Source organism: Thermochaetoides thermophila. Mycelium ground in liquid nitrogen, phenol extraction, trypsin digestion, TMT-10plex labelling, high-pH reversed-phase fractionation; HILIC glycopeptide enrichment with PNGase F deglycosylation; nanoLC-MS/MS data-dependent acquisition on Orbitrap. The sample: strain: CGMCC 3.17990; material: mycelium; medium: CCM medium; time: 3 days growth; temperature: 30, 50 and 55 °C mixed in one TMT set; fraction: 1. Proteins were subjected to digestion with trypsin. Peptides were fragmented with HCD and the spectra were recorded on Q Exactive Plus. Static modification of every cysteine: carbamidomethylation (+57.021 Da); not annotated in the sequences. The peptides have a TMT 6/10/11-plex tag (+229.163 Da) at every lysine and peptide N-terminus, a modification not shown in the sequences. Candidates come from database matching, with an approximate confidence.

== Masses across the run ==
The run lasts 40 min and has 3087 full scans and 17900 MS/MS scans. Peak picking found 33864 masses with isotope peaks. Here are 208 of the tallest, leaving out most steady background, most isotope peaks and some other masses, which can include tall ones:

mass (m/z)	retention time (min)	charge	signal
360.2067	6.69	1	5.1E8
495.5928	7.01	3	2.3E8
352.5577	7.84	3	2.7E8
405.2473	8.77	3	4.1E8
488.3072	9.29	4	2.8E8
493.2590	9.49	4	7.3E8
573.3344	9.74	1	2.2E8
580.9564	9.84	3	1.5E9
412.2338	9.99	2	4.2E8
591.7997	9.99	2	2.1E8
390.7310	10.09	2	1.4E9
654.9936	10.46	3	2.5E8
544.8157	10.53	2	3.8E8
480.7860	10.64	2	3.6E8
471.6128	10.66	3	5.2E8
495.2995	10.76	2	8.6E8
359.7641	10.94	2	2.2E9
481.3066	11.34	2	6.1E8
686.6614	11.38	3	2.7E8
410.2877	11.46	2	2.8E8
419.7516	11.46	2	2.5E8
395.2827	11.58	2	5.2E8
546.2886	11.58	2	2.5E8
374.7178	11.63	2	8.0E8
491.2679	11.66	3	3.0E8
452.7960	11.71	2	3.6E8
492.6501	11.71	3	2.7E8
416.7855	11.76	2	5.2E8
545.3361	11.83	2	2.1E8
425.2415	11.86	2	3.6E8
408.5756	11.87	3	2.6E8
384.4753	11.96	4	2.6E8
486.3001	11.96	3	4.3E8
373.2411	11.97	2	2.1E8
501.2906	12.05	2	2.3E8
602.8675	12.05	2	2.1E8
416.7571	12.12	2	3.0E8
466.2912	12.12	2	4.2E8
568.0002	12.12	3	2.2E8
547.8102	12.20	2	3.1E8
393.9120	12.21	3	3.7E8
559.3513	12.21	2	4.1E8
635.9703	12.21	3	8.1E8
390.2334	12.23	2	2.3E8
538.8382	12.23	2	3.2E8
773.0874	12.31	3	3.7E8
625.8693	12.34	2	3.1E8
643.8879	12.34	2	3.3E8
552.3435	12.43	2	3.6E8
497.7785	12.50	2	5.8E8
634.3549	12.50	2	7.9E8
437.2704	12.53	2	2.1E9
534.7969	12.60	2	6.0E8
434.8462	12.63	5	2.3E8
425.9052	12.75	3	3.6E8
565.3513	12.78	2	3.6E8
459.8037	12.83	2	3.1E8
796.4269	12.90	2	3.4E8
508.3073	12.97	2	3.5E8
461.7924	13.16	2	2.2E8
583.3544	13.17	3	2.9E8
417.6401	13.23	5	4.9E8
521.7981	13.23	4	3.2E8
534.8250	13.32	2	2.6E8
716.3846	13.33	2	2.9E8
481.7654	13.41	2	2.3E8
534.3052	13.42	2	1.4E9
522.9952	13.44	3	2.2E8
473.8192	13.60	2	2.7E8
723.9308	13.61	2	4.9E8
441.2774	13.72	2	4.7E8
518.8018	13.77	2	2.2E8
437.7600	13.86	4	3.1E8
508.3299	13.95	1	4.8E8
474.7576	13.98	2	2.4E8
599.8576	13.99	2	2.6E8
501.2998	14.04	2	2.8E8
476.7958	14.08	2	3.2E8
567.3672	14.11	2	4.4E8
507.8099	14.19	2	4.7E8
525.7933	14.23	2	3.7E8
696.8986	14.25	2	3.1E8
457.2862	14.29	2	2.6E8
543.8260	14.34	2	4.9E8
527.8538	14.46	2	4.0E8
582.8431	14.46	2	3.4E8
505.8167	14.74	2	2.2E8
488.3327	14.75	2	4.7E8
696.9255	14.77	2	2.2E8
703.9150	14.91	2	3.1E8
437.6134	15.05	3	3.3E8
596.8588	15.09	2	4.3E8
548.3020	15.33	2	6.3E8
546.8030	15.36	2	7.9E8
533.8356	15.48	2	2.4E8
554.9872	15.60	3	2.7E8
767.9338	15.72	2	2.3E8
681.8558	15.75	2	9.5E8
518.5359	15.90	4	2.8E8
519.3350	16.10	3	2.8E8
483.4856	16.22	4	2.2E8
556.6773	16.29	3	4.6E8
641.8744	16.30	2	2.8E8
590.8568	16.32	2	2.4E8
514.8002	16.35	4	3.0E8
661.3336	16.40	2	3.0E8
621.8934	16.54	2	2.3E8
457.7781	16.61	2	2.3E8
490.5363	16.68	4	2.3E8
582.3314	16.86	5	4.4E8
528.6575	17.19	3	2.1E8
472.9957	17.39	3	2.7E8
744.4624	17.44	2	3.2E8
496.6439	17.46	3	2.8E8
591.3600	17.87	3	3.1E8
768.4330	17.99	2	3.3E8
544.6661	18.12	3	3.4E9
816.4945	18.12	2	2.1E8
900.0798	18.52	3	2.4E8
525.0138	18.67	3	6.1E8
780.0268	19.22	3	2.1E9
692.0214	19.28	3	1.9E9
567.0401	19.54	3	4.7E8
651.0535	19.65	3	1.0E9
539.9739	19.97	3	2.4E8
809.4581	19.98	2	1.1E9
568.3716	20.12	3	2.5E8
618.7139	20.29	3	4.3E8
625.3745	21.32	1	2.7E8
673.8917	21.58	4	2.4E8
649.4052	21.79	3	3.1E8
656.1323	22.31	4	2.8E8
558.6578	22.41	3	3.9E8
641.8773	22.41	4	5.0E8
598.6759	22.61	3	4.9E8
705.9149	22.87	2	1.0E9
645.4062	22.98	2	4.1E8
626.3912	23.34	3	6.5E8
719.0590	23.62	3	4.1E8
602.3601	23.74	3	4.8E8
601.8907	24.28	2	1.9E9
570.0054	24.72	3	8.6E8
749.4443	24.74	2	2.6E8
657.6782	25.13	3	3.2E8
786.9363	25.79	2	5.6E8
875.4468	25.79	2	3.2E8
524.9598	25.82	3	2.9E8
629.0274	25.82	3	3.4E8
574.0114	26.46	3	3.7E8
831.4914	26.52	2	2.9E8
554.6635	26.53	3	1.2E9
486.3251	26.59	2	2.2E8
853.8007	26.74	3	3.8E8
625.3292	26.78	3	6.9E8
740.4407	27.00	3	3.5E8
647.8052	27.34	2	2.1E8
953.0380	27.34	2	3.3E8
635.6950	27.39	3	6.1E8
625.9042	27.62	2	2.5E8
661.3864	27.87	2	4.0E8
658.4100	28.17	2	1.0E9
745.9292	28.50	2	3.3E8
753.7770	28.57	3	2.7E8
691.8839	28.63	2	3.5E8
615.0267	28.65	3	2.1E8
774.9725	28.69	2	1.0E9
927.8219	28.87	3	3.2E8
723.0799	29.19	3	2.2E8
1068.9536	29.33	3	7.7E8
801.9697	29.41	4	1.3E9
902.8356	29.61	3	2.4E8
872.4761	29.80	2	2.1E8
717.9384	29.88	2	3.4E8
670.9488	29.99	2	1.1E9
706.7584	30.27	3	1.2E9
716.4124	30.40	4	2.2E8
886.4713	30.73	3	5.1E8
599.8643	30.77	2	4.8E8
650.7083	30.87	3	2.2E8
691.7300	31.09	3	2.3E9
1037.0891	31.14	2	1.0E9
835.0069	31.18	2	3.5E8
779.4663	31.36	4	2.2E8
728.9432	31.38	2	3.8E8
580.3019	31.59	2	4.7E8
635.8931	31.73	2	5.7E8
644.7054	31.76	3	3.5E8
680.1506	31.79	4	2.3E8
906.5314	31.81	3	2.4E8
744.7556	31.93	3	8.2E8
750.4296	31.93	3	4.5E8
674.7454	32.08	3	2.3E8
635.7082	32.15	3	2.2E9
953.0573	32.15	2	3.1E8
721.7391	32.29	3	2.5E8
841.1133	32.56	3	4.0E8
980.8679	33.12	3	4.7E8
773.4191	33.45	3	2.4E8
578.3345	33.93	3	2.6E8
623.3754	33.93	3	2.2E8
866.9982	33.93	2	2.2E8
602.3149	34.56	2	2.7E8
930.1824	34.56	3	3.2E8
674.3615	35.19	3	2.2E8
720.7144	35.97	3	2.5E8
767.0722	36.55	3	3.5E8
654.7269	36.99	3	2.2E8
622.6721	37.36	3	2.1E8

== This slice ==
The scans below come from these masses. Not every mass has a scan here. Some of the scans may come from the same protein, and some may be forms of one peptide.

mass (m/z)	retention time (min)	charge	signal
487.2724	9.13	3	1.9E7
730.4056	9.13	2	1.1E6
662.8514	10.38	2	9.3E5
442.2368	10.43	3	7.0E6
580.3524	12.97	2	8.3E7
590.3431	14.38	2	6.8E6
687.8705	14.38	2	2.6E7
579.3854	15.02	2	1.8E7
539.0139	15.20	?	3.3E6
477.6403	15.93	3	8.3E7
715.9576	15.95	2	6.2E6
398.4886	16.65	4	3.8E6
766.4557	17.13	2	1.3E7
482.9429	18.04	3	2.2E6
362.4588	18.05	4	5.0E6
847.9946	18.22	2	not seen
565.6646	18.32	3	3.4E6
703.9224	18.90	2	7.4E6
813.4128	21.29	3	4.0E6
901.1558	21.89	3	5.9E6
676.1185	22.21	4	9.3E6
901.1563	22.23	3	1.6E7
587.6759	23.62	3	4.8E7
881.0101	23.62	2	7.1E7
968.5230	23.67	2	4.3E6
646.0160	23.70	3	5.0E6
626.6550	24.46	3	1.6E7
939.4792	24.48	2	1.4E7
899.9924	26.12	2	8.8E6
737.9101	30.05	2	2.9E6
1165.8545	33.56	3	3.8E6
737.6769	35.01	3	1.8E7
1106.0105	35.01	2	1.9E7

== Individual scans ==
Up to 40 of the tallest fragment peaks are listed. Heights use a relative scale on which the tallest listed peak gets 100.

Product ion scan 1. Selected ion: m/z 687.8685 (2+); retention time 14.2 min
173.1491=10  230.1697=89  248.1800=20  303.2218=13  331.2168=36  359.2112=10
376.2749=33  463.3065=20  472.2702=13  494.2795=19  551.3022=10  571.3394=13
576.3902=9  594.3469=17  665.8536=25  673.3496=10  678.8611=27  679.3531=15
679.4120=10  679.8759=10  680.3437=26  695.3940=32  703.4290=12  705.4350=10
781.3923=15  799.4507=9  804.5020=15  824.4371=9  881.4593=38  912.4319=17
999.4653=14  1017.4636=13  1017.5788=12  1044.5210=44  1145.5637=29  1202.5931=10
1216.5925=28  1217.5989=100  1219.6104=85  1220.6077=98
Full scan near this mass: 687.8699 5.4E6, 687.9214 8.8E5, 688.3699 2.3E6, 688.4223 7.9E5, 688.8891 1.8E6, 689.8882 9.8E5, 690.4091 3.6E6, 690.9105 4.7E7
Identified fragments:
* 230.17 = tag ion
* 303.22 = a(1)
* 331.22 = b(1)
* 376.27 = y(1)
* 463.31 = y(2)
* 494.28 = b(2)
* 551.30 = b(3)
* 594.35 = y(3)
* 678.86 = precursor-H2O++
* 679.35 = precursor-NH3++
* 680.34 = b(4)
* 695.39 = y(4)
* 781.39 = b(5)
* 824.44 = y(5)
* 881.46 = y(6)
* 912.43 = b(6)
* 999.47 = b(7)
* 1044.52 = y(7)
Ranked matches:
#1 TYGETMSK, probability 99%
Probably co-isolated: NQVVETVK, 2+, precursor 687.92. Ions: b(2) 472.27, b(3) 571.34, y(3) 576.39, y(4) 705.44, b(5) 799.45, y(5) 804.50

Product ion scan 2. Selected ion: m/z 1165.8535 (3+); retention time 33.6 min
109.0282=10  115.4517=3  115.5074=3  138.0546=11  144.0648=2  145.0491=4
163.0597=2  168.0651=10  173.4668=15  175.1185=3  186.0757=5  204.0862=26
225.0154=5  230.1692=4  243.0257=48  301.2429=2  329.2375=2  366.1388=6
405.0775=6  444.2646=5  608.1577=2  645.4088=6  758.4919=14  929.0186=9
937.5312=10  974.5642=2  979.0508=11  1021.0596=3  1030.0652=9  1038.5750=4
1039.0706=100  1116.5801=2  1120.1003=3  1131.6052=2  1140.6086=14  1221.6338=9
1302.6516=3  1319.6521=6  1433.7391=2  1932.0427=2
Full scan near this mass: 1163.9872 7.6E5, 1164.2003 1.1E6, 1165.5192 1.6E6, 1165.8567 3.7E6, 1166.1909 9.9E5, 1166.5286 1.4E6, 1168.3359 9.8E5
Identified fragments: none made
Ranked matches: none found

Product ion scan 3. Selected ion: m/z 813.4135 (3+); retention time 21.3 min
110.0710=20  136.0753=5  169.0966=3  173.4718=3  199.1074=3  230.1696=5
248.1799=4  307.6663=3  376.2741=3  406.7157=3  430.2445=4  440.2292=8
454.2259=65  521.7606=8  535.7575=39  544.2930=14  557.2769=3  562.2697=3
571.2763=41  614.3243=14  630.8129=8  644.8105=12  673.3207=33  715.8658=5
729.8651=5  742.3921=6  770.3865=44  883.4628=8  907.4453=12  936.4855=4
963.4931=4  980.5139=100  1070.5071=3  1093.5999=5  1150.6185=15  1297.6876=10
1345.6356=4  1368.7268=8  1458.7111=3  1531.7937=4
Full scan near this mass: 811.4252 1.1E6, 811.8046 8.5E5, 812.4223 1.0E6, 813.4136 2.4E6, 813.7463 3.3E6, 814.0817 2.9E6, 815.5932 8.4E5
Identified fragments:
* 110.07 = Imm-H
* 136.08 = Imm-Y
* 169.10 = internal PA
* 199.11 = internal PT
* 230.17 = tag ion
* 307.67 = y(6)++
* 406.72 = y(8)++
* 430.24 = b(2)
* 454.23 = b(6)++
* 535.76 = b(7)++
* 544.29 = b(3)
* 562.27 = b(8)-H2O++
* 571.28 = b(8)++
* 614.32 = y(6)
* 644.81 = b(9)++
* 673.32 = b(10)++
* 729.87 = b(11)++
* 742.39 = a(5)
* 770.39 = b(5)
* 883.46 = y(9)
* 907.45 = b(6)
* 963.49 = y(10)-NH3
* 980.51 = y(10)
* 1070.51 = b(7)
* 1093.60 = y(11)
* 1150.62 = y(12)
* 1297.69 = y(13)
* 1345.64 = b(10)
* 1368.73 = y(14)
* 1458.71 = b(11)
* 1531.79 = y(15)
Ranked matches:
#1 AENPEHYAFGLPAPTPSPSAR, probability 99%

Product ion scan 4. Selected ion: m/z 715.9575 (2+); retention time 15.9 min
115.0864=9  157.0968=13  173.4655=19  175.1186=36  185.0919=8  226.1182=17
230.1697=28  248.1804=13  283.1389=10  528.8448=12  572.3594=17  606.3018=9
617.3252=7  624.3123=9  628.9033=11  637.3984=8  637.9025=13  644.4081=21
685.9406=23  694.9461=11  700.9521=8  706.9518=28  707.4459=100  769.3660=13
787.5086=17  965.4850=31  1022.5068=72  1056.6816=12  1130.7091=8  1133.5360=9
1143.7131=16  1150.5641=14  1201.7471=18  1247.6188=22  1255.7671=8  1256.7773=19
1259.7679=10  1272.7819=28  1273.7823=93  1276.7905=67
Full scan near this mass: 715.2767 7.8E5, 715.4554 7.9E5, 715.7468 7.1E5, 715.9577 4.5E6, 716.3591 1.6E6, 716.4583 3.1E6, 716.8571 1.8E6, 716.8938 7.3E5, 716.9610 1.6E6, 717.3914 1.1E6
Identified fragments:
* 175.12 = y(1)
* 230.17 = tag ion
* 528.84 = b(6)++
* 572.36 = b(7)++
* 628.90 = b(8)++
* 644.41 = y(6)
* 706.95 = precursor-H2O++
* 707.45 = precursor-NH3++
* 787.51 = b(3)
* 1056.68 = b(6)
* 1130.71 = y(8)
* 1143.71 = b(7)
Ranked matches:
#1 AKELGVSIR, probability 99%

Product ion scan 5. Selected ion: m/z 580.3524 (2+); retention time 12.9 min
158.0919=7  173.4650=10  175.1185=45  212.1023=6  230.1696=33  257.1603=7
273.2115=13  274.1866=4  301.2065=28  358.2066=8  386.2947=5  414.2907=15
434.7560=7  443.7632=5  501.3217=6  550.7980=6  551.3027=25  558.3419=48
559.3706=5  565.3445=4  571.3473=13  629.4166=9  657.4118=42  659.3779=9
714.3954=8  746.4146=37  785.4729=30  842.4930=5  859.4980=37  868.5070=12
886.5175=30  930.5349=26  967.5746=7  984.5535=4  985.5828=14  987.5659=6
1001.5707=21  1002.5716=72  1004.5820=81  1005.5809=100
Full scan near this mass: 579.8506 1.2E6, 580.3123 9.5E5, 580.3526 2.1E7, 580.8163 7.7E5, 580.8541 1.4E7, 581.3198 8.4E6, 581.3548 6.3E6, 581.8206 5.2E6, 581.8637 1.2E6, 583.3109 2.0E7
Identified fragments:
* 158.09 = y(1)-NH3
* 175.12 = y(1)
* 230.17 = tag ion
* 257.16 = y(2)-NH3
* 273.21 = a(1)
* 274.19 = y(2)
* 301.21 = b(1)
* 358.21 = y(3)-NH3
* 386.29 = a(2)
* 414.29 = b(2)
* 501.32 = b(3)
* 558.34 = b(4)
* 571.35 = precursor-H2O++
* 629.42 = a(5)
* 657.41 = b(5)
* 659.38 = y(6)
* 746.41 = y(7)
* 785.47 = b(6)
* 859.50 = y(8)
* 868.51 = b(7)-H2O
* 886.52 = b(7)
* 967.57 = b(8)-H2O
* 985.58 = b(8)
Ranked matches:
#1 AISGVQTVR, probability 99%

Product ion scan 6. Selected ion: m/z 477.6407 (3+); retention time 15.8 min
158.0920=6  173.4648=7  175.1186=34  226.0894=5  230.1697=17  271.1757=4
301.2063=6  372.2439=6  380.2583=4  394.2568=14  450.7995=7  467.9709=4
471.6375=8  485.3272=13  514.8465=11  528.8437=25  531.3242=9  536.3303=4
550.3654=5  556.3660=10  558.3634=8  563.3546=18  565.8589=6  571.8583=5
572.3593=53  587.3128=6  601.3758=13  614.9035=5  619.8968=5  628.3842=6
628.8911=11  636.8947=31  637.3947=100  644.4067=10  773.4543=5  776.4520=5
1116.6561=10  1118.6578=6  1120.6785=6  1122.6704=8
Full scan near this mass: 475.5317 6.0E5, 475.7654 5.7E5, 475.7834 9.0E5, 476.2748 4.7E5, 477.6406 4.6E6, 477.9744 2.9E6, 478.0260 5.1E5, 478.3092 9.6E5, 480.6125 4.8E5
Same neutral mass as scan 4, in a different charge state and at about the same time. Shared peaks include scan 4's b(6)++, b(7)++, y(1) and y(6).
Identified fragments:
* 158.09 = y(1)-NH3
* 175.12 = y(1)
* 230.17 = tag ion
* 271.18 = y(2)-NH3
* 301.21 = b(1)
* 394.26 = b(3)++
* 450.80 = b(4)++
* 471.64 = precursor-H2O+++
* 528.84 = b(6)++
* 531.32 = y(5)
* 563.35 = b(7)-H2O++
* 565.86 = y(8)++
* 572.36 = b(7)++
* 619.90 = b(8)-H2O++
* 644.41 = y(6)
* 773.45 = y(7)
Ranked matches:
#1 AKELGVSIR, probability 99%

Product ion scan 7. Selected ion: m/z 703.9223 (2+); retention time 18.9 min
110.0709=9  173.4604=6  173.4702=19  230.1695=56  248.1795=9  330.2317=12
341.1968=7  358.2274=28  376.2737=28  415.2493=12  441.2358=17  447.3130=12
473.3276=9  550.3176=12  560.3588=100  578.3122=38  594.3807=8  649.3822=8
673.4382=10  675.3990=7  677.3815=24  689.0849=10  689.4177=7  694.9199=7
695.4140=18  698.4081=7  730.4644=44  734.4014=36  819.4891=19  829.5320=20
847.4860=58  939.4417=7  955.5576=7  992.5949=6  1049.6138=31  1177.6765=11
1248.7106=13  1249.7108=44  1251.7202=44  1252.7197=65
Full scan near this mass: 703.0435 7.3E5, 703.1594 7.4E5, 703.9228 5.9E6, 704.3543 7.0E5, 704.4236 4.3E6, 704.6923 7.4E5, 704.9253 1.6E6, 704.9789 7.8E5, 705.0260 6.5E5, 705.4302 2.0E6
Identified fragments:
* 230.17 = tag ion
* 330.23 = a(1)
* 358.23 = b(1)
* 376.27 = y(1)
* 415.25 = b(2)
* 550.32 = a(3)
* 560.36 = y(3)
* 578.31 = b(3)
* 649.38 = a(4)
* 673.44 = y(4)
* 677.38 = b(4)
* 694.92 = precursor-H2O++
* 695.41 = precursor-NH3++
* 730.46 = y(5)
* 734.40 = b(5)
* 819.49 = a(6)
* 829.53 = y(6)
* 847.49 = b(6)
* 992.59 = y(7)
* 1049.61 = y(8)
Ranked matches:
#1 QGYVGLPSK, probability 99%

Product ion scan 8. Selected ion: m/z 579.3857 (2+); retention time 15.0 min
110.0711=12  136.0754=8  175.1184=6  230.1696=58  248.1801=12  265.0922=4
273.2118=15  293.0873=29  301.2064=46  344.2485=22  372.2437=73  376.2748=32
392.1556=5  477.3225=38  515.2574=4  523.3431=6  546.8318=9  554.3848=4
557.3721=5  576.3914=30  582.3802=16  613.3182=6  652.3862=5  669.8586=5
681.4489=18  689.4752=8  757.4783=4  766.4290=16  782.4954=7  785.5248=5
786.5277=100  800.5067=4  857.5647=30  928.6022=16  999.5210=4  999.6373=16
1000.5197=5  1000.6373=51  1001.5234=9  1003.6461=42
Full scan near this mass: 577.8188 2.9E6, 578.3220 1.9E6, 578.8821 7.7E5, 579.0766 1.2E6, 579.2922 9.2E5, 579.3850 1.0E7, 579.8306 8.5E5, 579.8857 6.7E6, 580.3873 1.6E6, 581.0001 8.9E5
Identified fragments:
* 230.17 = tag ion
* 273.21 = a(1)
* 301.21 = b(1)
* 344.25 = a(2)
* 372.24 = b(2)
* 376.27 = y(1)
* 477.32 = y(2)
* 554.38 = a(4)
* 576.39 = y(3)
* 582.38 = b(4)
* 681.45 = b(5)
* 689.48 = y(4)
* 782.50 = b(6)
* 786.53 = y(5)
* 857.56 = y(6)
Ranked matches:
#1 AAPIVTK, probability 99%

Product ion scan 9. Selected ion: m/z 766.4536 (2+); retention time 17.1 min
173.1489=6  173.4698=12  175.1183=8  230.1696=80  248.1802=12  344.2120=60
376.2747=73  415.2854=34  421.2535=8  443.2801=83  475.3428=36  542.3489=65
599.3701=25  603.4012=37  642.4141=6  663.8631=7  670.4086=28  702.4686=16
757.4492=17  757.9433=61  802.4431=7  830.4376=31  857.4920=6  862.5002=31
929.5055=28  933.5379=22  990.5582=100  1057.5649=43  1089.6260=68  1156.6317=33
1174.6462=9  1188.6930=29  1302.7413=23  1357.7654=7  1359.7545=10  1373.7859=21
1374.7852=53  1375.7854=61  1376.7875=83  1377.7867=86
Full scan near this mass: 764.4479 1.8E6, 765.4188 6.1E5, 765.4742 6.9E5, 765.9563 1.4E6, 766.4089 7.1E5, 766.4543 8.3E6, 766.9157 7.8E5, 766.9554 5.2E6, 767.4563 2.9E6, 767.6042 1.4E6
Identified fragments:
* 230.17 = tag ion
* 344.21 = b(1)
* 376.27 = y(1)
* 415.29 = a(2)
* 443.28 = b(2)
* 475.34 = y(2)
* 542.35 = b(3)
* 599.37 = b(4)
* 603.40 = y(3)
* 642.41 = a(5)
* 670.41 = b(5)
* 702.47 = y(4)
* 757.45 = precursor-H2O++
* 757.94 = precursor-NH3++
* 802.44 = a(6)
* 830.44 = b(6)
* 862.50 = y(5)
* 929.51 = b(7)
* 933.54 = y(6)
* 990.56 = y(7)
* 1057.56 = b(8)
* 1089.63 = y(8)
* 1156.63 = b(9)
* 1188.69 = y(9)
Ranked matches:
#1 NVVGACVQVK, probability 99%

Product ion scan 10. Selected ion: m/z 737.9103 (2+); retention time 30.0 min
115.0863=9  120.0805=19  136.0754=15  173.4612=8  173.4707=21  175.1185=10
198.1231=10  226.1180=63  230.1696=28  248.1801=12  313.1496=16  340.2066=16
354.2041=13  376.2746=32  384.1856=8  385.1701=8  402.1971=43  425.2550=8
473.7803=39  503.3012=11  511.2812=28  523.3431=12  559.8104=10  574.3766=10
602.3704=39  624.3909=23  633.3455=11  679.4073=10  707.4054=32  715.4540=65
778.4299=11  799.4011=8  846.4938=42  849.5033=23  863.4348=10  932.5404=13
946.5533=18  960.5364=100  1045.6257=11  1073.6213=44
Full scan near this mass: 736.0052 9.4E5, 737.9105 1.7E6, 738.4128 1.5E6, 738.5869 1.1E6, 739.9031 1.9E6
Identified fragments:
* 230.17 = tag ion
* 313.15 = internal PQS
* 384.19 = y(4)-H2O
* 385.17 = y(4)-NH3
* 402.20 = y(4)
* 503.30 = b(3)
* 574.38 = a(4)
* 602.37 = b(4)
* 715.45 = b(5)
* 846.49 = b(6)
* 932.54 = a(7)
* 960.54 = b(7)
* 1045.63 = a(8)
* 1073.62 = b(8)
Ranked matches:
#1 VSSVIMNLPQSA, probability 99%

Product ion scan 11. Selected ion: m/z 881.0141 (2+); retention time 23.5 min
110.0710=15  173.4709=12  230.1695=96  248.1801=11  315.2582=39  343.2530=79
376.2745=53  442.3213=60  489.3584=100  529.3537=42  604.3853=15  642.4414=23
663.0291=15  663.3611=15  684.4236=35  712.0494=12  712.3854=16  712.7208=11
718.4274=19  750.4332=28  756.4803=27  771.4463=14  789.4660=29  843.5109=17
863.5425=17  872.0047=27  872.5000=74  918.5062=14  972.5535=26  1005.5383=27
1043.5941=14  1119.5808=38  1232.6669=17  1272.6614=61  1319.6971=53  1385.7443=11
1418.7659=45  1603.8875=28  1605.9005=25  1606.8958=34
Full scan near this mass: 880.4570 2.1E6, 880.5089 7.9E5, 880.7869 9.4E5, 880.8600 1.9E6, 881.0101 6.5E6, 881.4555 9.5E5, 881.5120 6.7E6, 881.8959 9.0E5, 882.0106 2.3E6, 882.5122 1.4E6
Identified fragments:
* 230.17 = tag ion
* 315.26 = a(1)
* 343.25 = b(1)
* 376.27 = y(1)
* 442.32 = b(2)
* 489.36 = y(2)
* 529.35 = b(3)
* 604.39 = y(3)
* 642.44 = b(4)
* 718.43 = y(4)
* 756.48 = b(5)
* 789.47 = y(5)
* 843.51 = b(6)
* 872.00 = precursor-H2O++
* 872.50 = precursor-NH3++
* 918.51 = y(6)
* 972.55 = b(7)
* 1005.54 = y(7)
* 1043.59 = b(8)
* 1119.58 = y(8)
* 1232.67 = y(9)
* 1272.66 = b(10)
* 1319.70 = y(10)
* 1385.74 = b(11)
* 1418.77 = y(11)
Ranked matches:
#1 IVSLNSEANDLK, probability 99%

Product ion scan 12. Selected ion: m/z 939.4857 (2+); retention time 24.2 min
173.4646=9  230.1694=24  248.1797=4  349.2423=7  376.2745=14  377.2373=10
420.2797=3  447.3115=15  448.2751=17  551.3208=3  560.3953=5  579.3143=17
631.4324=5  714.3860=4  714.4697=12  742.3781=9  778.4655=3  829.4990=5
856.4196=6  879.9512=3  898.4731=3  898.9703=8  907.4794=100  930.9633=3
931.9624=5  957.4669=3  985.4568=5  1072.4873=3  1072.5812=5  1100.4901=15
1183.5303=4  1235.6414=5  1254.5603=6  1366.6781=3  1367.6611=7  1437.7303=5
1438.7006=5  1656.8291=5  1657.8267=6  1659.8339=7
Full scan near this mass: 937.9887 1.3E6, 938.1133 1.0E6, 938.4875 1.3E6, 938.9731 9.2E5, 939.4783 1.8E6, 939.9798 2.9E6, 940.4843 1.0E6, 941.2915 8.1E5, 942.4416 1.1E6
Identified fragments:
* 230.17 = tag ion
* 349.24 = a(1)
* 376.27 = y(1)
* 377.24 = b(1)
* 420.28 = a(2)
* 447.31 = y(2)
* 448.28 = b(2)
* 551.32 = a(3)
* 560.40 = y(3)
* 579.31 = b(3)
* 631.43 = y(4)
* 714.39 = a(4)
* 714.47 = y(5)-CH4SO
* 742.38 = b(4)
* 778.47 = y(5)
* 829.50 = y(6)-CH4SO
* 856.42 = b(5)
* 907.48 = precursor-CH4SO++
* 930.96 = precursor-NH3++
* 957.47 = a(6)
* 985.46 = b(6)
* 1072.49 = a(7)
* 1072.58 = y(8)-CH4SO
* 1100.49 = b(7)
* 1183.53 = b(8)-CH4SO
* 1235.64 = y(9)-CH4SO
* 1254.56 = b(9)-CH4SO
* 1366.68 = y(10)-CH4SO
Ranked matches:
#1 FAMYNEDM[Oxidation]AIAK, probability 90%

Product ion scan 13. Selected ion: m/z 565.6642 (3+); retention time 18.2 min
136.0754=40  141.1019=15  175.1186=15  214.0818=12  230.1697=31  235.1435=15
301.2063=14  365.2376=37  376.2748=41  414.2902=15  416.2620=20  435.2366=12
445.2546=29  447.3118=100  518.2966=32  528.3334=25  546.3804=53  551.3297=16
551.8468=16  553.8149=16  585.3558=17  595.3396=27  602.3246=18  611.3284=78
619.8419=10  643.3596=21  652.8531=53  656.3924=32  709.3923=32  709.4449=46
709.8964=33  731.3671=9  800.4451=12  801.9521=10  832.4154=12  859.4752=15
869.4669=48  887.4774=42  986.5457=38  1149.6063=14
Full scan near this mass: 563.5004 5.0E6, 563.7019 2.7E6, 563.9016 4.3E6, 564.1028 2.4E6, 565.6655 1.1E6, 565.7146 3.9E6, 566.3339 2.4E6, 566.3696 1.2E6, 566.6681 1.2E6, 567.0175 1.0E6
Identified fragments:
* 136.08 = Imm-Y
* 230.17 = tag ion
* 376.27 = y(1)
* 447.31 = y(2)
* 528.33 = b(3)
* 546.38 = y(3)
* 585.36 = b(4)
* 656.39 = b(5)
* 709.44 = y(4)
* 800.45 = b(7)
* 869.47 = b(8)-H2O
* 887.48 = b(8)
* 986.55 = b(9)
* 1149.61 = b(10)
Ranked matches:
#1 IGQGASGSVYVAK, probability 99%

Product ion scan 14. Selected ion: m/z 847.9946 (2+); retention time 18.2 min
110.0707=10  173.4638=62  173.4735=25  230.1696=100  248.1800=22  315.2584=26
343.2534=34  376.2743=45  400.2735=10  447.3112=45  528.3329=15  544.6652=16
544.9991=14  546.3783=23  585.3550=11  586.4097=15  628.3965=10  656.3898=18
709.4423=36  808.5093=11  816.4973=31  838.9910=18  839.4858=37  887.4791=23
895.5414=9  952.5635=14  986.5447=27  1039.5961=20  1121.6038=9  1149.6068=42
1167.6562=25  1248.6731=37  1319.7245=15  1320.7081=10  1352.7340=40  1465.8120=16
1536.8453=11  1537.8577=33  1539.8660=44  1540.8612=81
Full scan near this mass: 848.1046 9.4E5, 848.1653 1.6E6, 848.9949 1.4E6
Same neutral mass as scan 13, at another charge and at about the same time. Shared peaks include scan 13's b(5), b(8), b(9), b(10), y(1), y(2), y(3) and y(4).
Identified fragments:
* 230.17 = tag ion
* 315.26 = a(1)
* 343.25 = b(1)
* 376.27 = y(1)
* 400.27 = b(2)
* 447.31 = y(2)
* 528.33 = b(3)
* 546.38 = y(3)
* 585.36 = b(4)
* 628.40 = a(5)
* 656.39 = b(5)
* 709.44 = y(4)
* 808.51 = y(5)
* 838.99 = precursor-H2O++
* 839.49 = precursor-NH3++
* 887.48 = b(8)
* 895.54 = y(6)
* 952.56 = y(7)
* 986.54 = b(9)
* 1039.60 = y(8)
* 1149.61 = b(10)
* 1167.66 = y(10)
* 1248.67 = b(11)
* 1352.73 = y(12)
Ranked matches:
#1 IGQGASGSVYVAK, probability 99%

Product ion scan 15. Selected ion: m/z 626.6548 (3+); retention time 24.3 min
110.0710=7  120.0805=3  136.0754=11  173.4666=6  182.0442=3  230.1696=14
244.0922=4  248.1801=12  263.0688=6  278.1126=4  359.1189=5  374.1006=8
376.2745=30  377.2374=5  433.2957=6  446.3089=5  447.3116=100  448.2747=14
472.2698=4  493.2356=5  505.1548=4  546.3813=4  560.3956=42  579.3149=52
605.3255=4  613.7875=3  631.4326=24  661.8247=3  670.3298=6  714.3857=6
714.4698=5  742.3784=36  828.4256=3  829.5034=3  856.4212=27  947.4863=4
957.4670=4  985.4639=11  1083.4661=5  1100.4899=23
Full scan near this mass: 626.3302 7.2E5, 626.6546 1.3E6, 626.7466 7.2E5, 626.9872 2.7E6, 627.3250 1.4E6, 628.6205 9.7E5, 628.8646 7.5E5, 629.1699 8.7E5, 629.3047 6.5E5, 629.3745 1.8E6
Same neutral mass as scan 12, at another charge and at about the same time. The peaks in common include that scan's b(4), b(5), b(6), b(7), y(1), y(2), y(3) and y(4).
Identified fragments:
* 120.08 = Imm-F
* 136.08 = Imm-Y
* 230.17 = tag ion
* 244.09 = internal NE
* 263.07 = internal DM[Oxidation]
* 278.11 = internal YN
* 359.12 = internal NED
* 376.27 = y(1)
* 377.24 = b(1)
* 447.31 = y(2)
* 448.27 = b(2)
* 560.40 = y(3)
* 579.31 = b(3)
* 605.33 = precursor-CH4SO+++
* 631.43 = y(4)
* 714.39 = a(4)
* 714.47 = y(5)-CH4SO
* 742.38 = b(4)
* 828.43 = a(5)
* 856.42 = b(5)
* 957.47 = a(6)
* 985.46 = b(6)
* 1083.47 = b(7)-NH3
* 1100.49 = b(7)
Ranked matches:
#1 FAMYNEDM[Oxidation]AIAK, probability 99%

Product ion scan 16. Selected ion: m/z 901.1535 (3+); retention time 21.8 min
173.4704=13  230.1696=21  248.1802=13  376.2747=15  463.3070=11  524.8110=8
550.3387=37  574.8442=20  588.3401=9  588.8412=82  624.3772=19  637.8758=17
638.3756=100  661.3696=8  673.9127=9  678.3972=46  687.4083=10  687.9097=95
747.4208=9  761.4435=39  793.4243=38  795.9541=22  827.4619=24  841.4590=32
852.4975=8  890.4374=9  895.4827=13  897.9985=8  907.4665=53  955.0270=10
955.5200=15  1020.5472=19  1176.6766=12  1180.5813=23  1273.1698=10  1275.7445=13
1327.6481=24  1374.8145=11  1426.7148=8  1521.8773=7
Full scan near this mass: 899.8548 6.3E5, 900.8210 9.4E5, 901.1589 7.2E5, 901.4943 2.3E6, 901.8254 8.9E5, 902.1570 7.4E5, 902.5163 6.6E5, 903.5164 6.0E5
Identified fragments:
* 230.17 = tag ion
* 376.27 = y(1)
* 463.31 = y(2)
* 524.81 = b(6)++
* 550.34 = y(3)
* 588.84 = b(7)++
* 638.38 = b(8)++
* 661.37 = y(4)-NH3
* 678.40 = y(4)
* 687.91 = b(9)++
* 761.44 = b(10)++
* 793.42 = y(5)
* 841.46 = b(11)++
* 890.44 = y(6)-NH3
* 895.48 = precursor-NH3+++
* 898.00 = b(12)++
* 907.47 = y(6)
* 955.03 = b(13)++
* 1020.55 = y(7)
* 1176.68 = b(7)
* 1180.58 = y(8)
* 1275.74 = b(8)
* 1327.65 = y(9)
* 1374.81 = b(9)
* 1426.71 = y(10)
* 1521.88 = b(10)
Ranked matches:
#1 KGPYGSQVVFCINN[Deamidated]QSSK, probability 95%

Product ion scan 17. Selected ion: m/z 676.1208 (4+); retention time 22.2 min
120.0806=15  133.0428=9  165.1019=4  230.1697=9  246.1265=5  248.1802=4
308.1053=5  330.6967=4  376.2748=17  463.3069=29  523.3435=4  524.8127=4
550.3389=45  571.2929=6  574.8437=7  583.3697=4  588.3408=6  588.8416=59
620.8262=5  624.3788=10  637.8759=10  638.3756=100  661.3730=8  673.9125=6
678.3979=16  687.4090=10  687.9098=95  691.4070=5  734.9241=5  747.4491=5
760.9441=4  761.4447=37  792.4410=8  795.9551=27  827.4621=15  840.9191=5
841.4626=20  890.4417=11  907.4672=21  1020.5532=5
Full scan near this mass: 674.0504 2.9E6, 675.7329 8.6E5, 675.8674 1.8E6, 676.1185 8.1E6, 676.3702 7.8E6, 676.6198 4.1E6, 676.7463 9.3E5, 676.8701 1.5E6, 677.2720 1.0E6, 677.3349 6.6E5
Same neutral mass as scan 16, at another charge and at about the same time. A modification may sit on another residue here, which would move the fragments between the two sites. Shared peaks include scan 16's b(10)++, b(11)++, y(1), y(2), y(3), y(4), y(6) and y(7).
Identified fragments:
* 120.08 = Imm-F
* 133.04 = Imm-C(cam)
* 230.17 = tag ion
* 308.11 = internal FC
* 330.70 = y(4)-H2O++
* 376.27 = y(1)
* 463.31 = y(2)
* 524.81 = b(6)++
* 550.34 = y(3)
* 588.84 = b(7)++
* 638.38 = b(8)++
* 661.37 = y(4)-NH3
* 678.40 = y(4)
* 687.91 = b(9)++
* 761.44 = b(10)++
* 792.44 = y(5)
* 841.46 = b(11)++
* 890.44 = y(6)-NH3
* 907.47 = y(6)
* 1020.55 = y(7)
Ranked matches:
#1 KGPYGSQVVFCIN[Deamidated]NQSSK, probability 85%
#2 KGPYGSQVVFCINN[Deamidated]QSSK, probability 10%
Too few site-determining ions to place the modification firmly.

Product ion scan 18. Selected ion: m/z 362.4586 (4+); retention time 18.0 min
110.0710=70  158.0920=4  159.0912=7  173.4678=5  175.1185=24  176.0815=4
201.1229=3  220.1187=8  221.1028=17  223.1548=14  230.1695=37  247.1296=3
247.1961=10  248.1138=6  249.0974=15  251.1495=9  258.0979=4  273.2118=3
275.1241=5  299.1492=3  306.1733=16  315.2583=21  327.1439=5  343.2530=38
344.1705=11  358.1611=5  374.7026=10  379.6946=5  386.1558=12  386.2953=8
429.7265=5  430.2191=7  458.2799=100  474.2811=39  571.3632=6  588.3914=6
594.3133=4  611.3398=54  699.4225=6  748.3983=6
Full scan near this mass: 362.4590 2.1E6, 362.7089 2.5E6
Identified fragments:
* 110.07 = Imm-H
* 158.09 = y(1)-NH3
* 159.09 = Imm-W
* 175.12 = y(1)
* 223.15 = internal HI-CO
* 230.17 = tag ion
* 247.13 = internal HH-CO
* 251.15 = internal HI
* 275.12 = internal HH
* 306.17 = y(4)++
* 315.26 = a(1)
* 343.25 = b(1)
* 344.17 = y(2)-NH3
* 374.70 = y(5)++
* 430.22 = y(6)-NH3++
* 458.28 = b(2)
* 474.28 = y(3)
* 571.36 = b(3)
* 594.31 = y(4)-NH3
* 611.34 = y(4)
* 699.42 = b(4)
* 748.40 = y(5)
Ranked matches:
#1 LDLQHHIWR, probability 98%

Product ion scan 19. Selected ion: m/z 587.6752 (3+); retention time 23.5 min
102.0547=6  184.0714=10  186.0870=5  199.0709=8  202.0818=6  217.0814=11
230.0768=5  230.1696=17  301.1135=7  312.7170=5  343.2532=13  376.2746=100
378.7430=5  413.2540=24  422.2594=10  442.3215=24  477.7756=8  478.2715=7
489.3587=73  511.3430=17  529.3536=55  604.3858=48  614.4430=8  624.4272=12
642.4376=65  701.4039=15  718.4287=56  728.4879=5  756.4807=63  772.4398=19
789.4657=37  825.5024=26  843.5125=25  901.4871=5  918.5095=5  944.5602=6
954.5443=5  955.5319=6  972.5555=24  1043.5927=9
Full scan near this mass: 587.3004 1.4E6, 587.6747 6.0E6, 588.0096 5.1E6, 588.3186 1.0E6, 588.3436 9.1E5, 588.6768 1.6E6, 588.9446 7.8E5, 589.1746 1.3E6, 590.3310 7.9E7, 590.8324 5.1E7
The same neutral mass as scan 11, in a different charge state and at about the same time. Shared peaks include scan 11's b(7), b(8), y(1), y(2), y(3), y(4), y(5) and y(6).
Identified fragments:
* 102.05 = Imm-E
* 184.07 = internal NS-H2O
* 186.09 = internal AN
* 199.07 = internal SE-H2O
* 202.08 = internal NS
* 217.08 = internal SE
* 230.08 = internal ND
* 230.17 = tag ion
* 301.11 = internal AND
* 343.25 = b(1)
* 376.27 = y(1)
* 442.32 = b(2)
* 489.36 = y(2)
* 511.34 = b(3)-H2O
* 529.35 = b(3)
* 604.39 = y(3)
* 614.44 = a(4)
* 624.43 = b(4)-H2O
* 642.44 = b(4)
* 701.40 = y(4)-NH3
* 718.43 = y(4)
* 728.49 = a(5)
* 756.48 = b(5)
* 772.44 = y(5)-NH3
* 789.47 = y(5)
* 825.50 = b(6)-H2O
* 843.51 = b(6)
* 901.49 = y(6)-NH3
* 918.51 = y(6)
* 944.56 = a(7)
* 954.54 = b(7)-H2O
* 955.53 = b(7)-NH3
* 972.56 = b(7)
* 1043.59 = b(8)
Ranked matches:
#1 IVSLNSEANDLK, probability 99%

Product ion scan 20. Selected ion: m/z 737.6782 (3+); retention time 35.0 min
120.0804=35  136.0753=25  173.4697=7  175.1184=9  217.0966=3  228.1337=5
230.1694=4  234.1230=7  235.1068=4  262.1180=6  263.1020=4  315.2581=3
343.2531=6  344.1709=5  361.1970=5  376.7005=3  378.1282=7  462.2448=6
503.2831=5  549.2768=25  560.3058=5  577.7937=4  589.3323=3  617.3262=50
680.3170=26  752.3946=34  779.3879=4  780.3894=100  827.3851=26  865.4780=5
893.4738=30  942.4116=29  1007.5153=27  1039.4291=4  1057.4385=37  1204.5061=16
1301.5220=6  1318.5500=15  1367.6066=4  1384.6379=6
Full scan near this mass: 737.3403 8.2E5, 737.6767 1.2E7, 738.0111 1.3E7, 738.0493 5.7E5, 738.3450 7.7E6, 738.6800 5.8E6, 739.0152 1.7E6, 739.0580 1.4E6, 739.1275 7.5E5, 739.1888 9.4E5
Identified fragments:
* 120.08 = Imm-F
* 136.08 = Imm-Y
* 175.12 = y(1)
* 228.13 = internal IN
* 230.17 = tag ion
* 234.12 = internal NF-CO
* 235.11 = internal FD-CO
* 262.12 = internal NF
* 263.10 = internal FD
* 315.26 = a(1)
* 343.25 = b(1)
* 344.17 = y(2)-NH3
* 361.20 = y(2)
* 378.13 = internal FDD
* 462.24 = y(3)
* 503.28 = b(2)
* 549.28 = y(4)
* 560.31 = b(3)
* 589.33 = a(4)
* 617.33 = b(4)
* 680.32 = y(5)
* 752.39 = a(5)
* 780.39 = b(5)
* 827.39 = y(6)
* 865.48 = a(6)
* 893.47 = b(6)
* 942.41 = y(7)
* 1007.52 = b(7)
* 1039.43 = y(8)-H2O
* 1057.44 = y(8)
* 1204.51 = y(9)
* 1301.52 = y(10)-NH3
* 1318.55 = y(10)
* 1367.61 = b(10)-NH3
* 1384.64 = b(10)
Ranked matches:
#1 ICGGYINFDDFMSTWR, probability 99%

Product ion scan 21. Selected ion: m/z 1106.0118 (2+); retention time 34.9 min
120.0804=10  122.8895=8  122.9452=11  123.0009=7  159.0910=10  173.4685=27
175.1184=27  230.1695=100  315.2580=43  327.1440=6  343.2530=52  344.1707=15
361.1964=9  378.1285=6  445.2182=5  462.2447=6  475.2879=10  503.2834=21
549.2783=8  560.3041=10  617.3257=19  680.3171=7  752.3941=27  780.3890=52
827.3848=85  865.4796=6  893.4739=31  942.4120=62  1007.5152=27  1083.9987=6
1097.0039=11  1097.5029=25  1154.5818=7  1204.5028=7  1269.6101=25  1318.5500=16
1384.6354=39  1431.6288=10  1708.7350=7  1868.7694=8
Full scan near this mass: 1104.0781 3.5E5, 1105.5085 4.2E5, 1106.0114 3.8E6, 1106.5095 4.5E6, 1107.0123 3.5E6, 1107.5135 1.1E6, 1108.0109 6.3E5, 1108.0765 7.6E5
Same neutral mass as scan 20, at another charge and at about the same time. The peaks in common include scan 20's y(2), y(3), y(4), y(5), y(6), y(7), y(9) and y(10).
Identified fragments:
* 120.08 = Imm-F
* 159.09 = Imm-W
* 175.12 = y(1)
* 230.17 = tag ion
* 315.26 = a(1)
* 343.25 = b(1)
* 344.17 = y(2)-NH3
* 361.20 = y(2)
* 378.13 = internal FDD
* 445.22 = y(3)-NH3
* 462.24 = y(3)
* 475.29 = a(2)
* 503.28 = b(2)
* 549.28 = y(4)
* 560.30 = b(3)
* 617.33 = b(4)
* 680.32 = y(5)
* 752.39 = a(5)
* 780.39 = b(5)
* 827.38 = y(6)
* 865.48 = a(6)
* 893.47 = b(6)
* 942.41 = y(7)
* 1007.52 = b(7)
* 1097.00 = precursor-H2O++
* 1097.50 = precursor-NH3++
* 1154.58 = b(8)
* 1204.50 = y(9)
* 1269.61 = b(9)
* 1318.55 = y(10)
* 1384.64 = b(10)
* 1431.63 = y(11)
* 1708.74 = y(14)
* 1868.77 = y(15)
Ranked matches:
#1 ICGGYINFDDFMSTWR, probability 99%

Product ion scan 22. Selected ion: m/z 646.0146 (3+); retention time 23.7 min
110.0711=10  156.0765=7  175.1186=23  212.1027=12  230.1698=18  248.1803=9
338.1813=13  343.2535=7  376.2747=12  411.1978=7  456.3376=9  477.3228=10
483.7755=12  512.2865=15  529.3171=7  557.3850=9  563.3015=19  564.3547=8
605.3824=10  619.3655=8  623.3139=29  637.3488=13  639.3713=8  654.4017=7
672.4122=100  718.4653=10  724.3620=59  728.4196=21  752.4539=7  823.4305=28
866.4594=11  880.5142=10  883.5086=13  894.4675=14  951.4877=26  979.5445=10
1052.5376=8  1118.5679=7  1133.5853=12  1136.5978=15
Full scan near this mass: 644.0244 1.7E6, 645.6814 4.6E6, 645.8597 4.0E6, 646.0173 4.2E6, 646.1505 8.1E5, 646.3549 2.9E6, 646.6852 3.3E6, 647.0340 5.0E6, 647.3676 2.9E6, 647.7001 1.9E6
Identified fragments:
* 175.12 = y(1)
* 212.10 = internal PN
* 230.17 = tag ion
* 338.18 = y(2)
* 343.25 = b(1)
* 456.34 = b(2)
* 557.39 = b(3)
* 623.31 = y(5)
* 654.40 = b(4)-H2O
* 672.41 = b(4)
* 724.36 = y(6)
* 823.43 = y(7)
* 883.51 = b(6)
* 894.47 = y(8)
* 951.49 = y(9)
* 1052.54 = y(10)
Ranked matches:
#1 LLTDPNTGAVTGVEYR picked at isotope +1, probability 98%

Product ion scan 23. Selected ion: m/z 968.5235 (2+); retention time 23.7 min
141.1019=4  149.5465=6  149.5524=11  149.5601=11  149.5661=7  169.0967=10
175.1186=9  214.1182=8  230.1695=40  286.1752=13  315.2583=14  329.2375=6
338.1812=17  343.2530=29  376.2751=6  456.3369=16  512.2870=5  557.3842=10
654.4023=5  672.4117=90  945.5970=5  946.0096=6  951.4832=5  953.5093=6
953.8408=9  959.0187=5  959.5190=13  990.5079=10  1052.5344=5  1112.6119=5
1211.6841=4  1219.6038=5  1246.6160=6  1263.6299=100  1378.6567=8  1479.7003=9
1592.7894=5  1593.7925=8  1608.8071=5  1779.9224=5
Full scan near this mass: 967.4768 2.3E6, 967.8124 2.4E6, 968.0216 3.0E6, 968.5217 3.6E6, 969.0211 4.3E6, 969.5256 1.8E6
Identified fragments:
* 175.12 = y(1)
* 230.17 = tag ion
* 315.26 = a(1)
* 338.18 = y(2)
* 343.25 = b(1)
* 456.34 = b(2)
* 557.38 = b(3)
* 654.40 = b(4)-H2O
* 672.41 = b(4)
* 951.48 = y(9)
* 959.02 = precursor-H2O++
* 959.52 = precursor-H2O++ isotope
* 1052.53 = y(10)
* 1112.61 = b(9)
* 1211.68 = b(10)
* 1263.63 = y(12)
* 1378.66 = y(13)
* 1479.70 = y(14)
* 1592.79 = y(15)
* 1593.79 = y(15) isotope
Ranked matches:
#1 LLTDPNTGAVTGVEYR picked at isotope +1, probability 99%

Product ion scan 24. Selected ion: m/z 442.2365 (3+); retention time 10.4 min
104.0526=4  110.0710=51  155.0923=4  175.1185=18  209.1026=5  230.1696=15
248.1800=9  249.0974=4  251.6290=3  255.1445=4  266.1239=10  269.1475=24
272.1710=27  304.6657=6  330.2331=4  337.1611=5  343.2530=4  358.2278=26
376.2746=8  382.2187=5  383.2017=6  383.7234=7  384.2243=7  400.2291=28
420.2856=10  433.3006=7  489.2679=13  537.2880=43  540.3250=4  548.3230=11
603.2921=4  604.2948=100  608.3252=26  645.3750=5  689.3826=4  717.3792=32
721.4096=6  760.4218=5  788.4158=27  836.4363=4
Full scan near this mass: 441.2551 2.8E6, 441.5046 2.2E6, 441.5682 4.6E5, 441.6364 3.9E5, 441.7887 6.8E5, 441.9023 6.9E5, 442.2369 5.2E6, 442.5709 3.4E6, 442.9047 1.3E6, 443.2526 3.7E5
Identified fragments:
* 104.05 = Imm-M
* 110.07 = Imm-H
* 175.12 = y(1)
* 209.10 = internal AH
* 230.17 = tag ion
* 255.14 = y(2)-NH3
* 266.12 = internal HQ
* 269.15 = y(4)++
* 272.17 = y(2)
* 304.67 = y(5)++
* 330.23 = a(1)
* 337.16 = internal AHQ
* 358.23 = b(1)
* 382.22 = y(3)-H2O
* 383.20 = y(3)-NH3
* 400.23 = y(3)
* 489.27 = b(2)
* 537.29 = y(4)
* 604.29 = b(3)
* 608.33 = y(5)
* 689.38 = a(4)
* 717.38 = b(4)
* 721.41 = y(6)
* 760.42 = a(5)
* 788.42 = b(5)
* 836.44 = y(7)
Ranked matches:
#1 QMDLAHQPR, probability 99%

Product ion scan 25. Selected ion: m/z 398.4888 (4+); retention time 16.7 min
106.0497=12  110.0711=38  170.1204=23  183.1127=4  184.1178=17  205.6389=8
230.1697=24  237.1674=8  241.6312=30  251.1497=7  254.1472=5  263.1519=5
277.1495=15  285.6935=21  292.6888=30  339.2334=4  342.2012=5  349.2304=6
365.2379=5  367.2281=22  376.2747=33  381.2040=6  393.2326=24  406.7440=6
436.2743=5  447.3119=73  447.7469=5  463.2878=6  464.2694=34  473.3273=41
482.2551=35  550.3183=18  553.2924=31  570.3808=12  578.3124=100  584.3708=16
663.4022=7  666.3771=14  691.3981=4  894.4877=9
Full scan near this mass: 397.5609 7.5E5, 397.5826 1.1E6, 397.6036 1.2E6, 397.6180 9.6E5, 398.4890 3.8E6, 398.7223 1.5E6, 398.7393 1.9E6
Identified fragments:
* 110.07 = Imm-H
* 184.12 = b(1)++
* 230.17 = tag ion
* 241.63 = b(2)++
* 251.15 = internal LH
* 277.15 = b(3)++
* 292.69 = y(3)++
* 339.23 = a(1)
* 342.20 = internal LLD
* 349.23 = y(4)++
* 367.23 = b(1)
* 376.27 = y(1)
* 406.74 = y(5)++
* 447.31 = y(2)
* 447.75 = b(6)++
* 463.29 = y(6)++
* 482.26 = b(2)
* 553.29 = b(3)
* 584.37 = y(3)
* 666.38 = b(4)
* 894.49 = b(6)
Ranked matches:
#1 HDALLDLHAK, probability 99%

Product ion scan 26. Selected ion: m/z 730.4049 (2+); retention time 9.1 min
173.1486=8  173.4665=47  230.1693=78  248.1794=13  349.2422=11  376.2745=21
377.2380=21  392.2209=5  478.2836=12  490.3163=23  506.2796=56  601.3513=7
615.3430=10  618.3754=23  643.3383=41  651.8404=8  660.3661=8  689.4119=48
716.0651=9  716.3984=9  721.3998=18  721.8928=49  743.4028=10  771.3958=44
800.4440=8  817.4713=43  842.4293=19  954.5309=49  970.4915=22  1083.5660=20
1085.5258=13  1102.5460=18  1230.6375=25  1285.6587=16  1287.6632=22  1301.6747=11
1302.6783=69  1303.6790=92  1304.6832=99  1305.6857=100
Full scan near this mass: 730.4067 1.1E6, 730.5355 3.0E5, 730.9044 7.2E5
Identified fragments:
* 230.17 = tag ion
* 349.24 = a(1)
* 376.27 = y(1)
* 377.24 = b(1)
* 478.28 = a(2)
* 490.32 = y(2)
* 506.28 = b(2)
* 601.35 = y(3)-NH3
* 615.34 = a(3)
* 618.38 = y(3)
* 643.34 = b(3)
* 689.41 = y(4)
* 721.40 = precursor-H2O++
* 721.89 = precursor-NH3++
* 743.40 = a(4)
* 771.40 = b(4)
* 800.44 = y(5)-NH3
* 817.47 = y(5)
* 842.43 = b(5)
* 954.53 = y(6)
* 970.49 = b(6)
* 1083.57 = y(7)
Ranked matches:
#1 FEHQAQNK, probability 99%

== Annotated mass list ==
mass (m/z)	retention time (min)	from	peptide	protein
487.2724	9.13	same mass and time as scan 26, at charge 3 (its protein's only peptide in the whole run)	FEHQAQNK	Small ribosomal subunit protein mS35 mitochondrial conserved domain-containing protein (G0S998) (rests on one peptide)
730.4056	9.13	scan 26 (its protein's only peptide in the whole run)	FEHQAQNK	Small ribosomal subunit protein mS35 mitochondrial conserved domain-containing protein (G0S998) (rests on one peptide)
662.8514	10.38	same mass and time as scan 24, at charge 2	QMDLAHQPR	non-specific serine/threonine protein kinase (G0S4S4)
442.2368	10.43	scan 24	QMDLAHQPR	non-specific serine/threonine protein kinase (G0S4S4)
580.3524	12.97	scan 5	AISGVQTVR	Eukaryotic translation initiation factor 2 subunit gamma (G0SBQ1)
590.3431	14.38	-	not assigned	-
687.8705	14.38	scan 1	TYGETMSK	Vacuolar protein sorting-associated protein 27 (G0S926)
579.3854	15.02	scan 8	AAPIVTK	Fumarate reductase (G0SAV6)
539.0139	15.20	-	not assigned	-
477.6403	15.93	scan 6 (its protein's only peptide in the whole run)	AKELGVSIR	NmrA-like domain-containing protein (G0SFV9) (rests on one peptide)
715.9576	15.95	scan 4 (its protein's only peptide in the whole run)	AKELGVSIR	NmrA-like domain-containing protein (G0SFV9) (rests on one peptide)
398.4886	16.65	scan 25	HDALLDLHAK	Vacuolar protein sorting-associated protein 27 (G0S926)
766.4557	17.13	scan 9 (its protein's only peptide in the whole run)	NVVGACVQVK	Beta-xylanase (G0S8P5) (rests on one peptide)
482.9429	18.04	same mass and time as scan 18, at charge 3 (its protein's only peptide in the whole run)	LDLQHHIWR	Methyltransferase-like protein (G0SFW0) (rests on one peptide)
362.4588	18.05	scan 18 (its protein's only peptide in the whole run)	LDLQHHIWR	Methyltransferase-like protein (G0SFW0) (rests on one peptide)
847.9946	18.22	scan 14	IGQGASGSVYVAK	non-specific serine/threonine protein kinase (G0S4S4)
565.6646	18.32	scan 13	IGQGASGSVYVAK	non-specific serine/threonine protein kinase (G0S4S4)
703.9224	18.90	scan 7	QGYVGLPSK	non-specific serine/threonine protein kinase (G0S4S4)
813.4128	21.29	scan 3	AENPEHYAFGLPAPTPSPSAR	non-specific serine/threonine protein kinase (G0S4S4)
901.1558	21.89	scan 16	KGPYGSQVVFCINN[Deamidated]QSSK	alpha-amylase (G0S3D9)
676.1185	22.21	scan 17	KGPYGSQVVFCIN[Deamidated]NQSSK (site uncertain)	alpha-amylase (G0S3D9)
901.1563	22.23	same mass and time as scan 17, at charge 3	KGPYGSQVVFCIN[Deamidated]NQSSK (site uncertain)	alpha-amylase (G0S3D9)
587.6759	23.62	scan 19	IVSLNSEANDLK	Eukaryotic translation initiation factor 2 subunit gamma (G0SBQ1)
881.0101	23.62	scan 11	IVSLNSEANDLK	Eukaryotic translation initiation factor 2 subunit gamma (G0SBQ1)
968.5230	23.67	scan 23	LLTDPNTGAVTGVEYR picked at isotope +1	Fumarate reductase (G0SAV6)
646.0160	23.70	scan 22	LLTDPNTGAVTGVEYR picked at isotope +1	Fumarate reductase (G0SAV6)
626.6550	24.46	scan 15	FAMYNEDM[Oxidation]AIAK	alpha-amylase (G0S3D9)
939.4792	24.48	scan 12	FAMYNEDM[Oxidation]AIAK	alpha-amylase (G0S3D9)
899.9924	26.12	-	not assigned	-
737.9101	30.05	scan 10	VSSVIMNLPQSA	Fumarate reductase (G0SAV6)
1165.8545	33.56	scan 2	not assigned	-
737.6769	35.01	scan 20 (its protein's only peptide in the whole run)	ICGGYINFDDFMSTWR	trimethyllysine dioxygenase (G0SGT3) (rests on one peptide)
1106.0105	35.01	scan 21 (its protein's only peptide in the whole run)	ICGGYINFDDFMSTWR	trimethyllysine dioxygenase (G0SGT3) (rests on one peptide)

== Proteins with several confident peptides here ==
- Scans 1 and 25: 2 peptides of Vacuolar protein sorting-associated protein 27 (CTHT_0044300, G0S926, Chaetomium thermophilum). These scans cover residues 415-432 of its 755 residues.
- Scans 3, 7, 13, 14 and 24: 4 peptides of non-specific serine/threonine protein kinase (CTHT_0023350, G0S4S4, Chaetomium thermophilum). These scans cover residues 80-88, 253-273, 559-571 and 598-606 of its 842 residues.
- Scans 5, 11 and 19: 2 peptides of Eukaryotic translation initiation factor 2 subunit gamma (CTHT_0054370, G0SBQ1, Chaetomium thermophilum). These scans cover residues 105-113 and 363-374 of its 513 residues.
- Scans 8, 10, 22 and 23: 3 peptides of Fumarate reductase (CTHT_0047930, G0SAV6, Chaetomium thermophilum). These scans cover residues 36-42, 215-230 and 358-369 of its 541 residues.
- Scans 12, 15, 16 and 17: 2 peptides of alpha-amylase (CTHT_0020660, G0S3D9, Chaetomium thermophilum). These scans cover residues 324-335 and 421-438 of its 533 residues.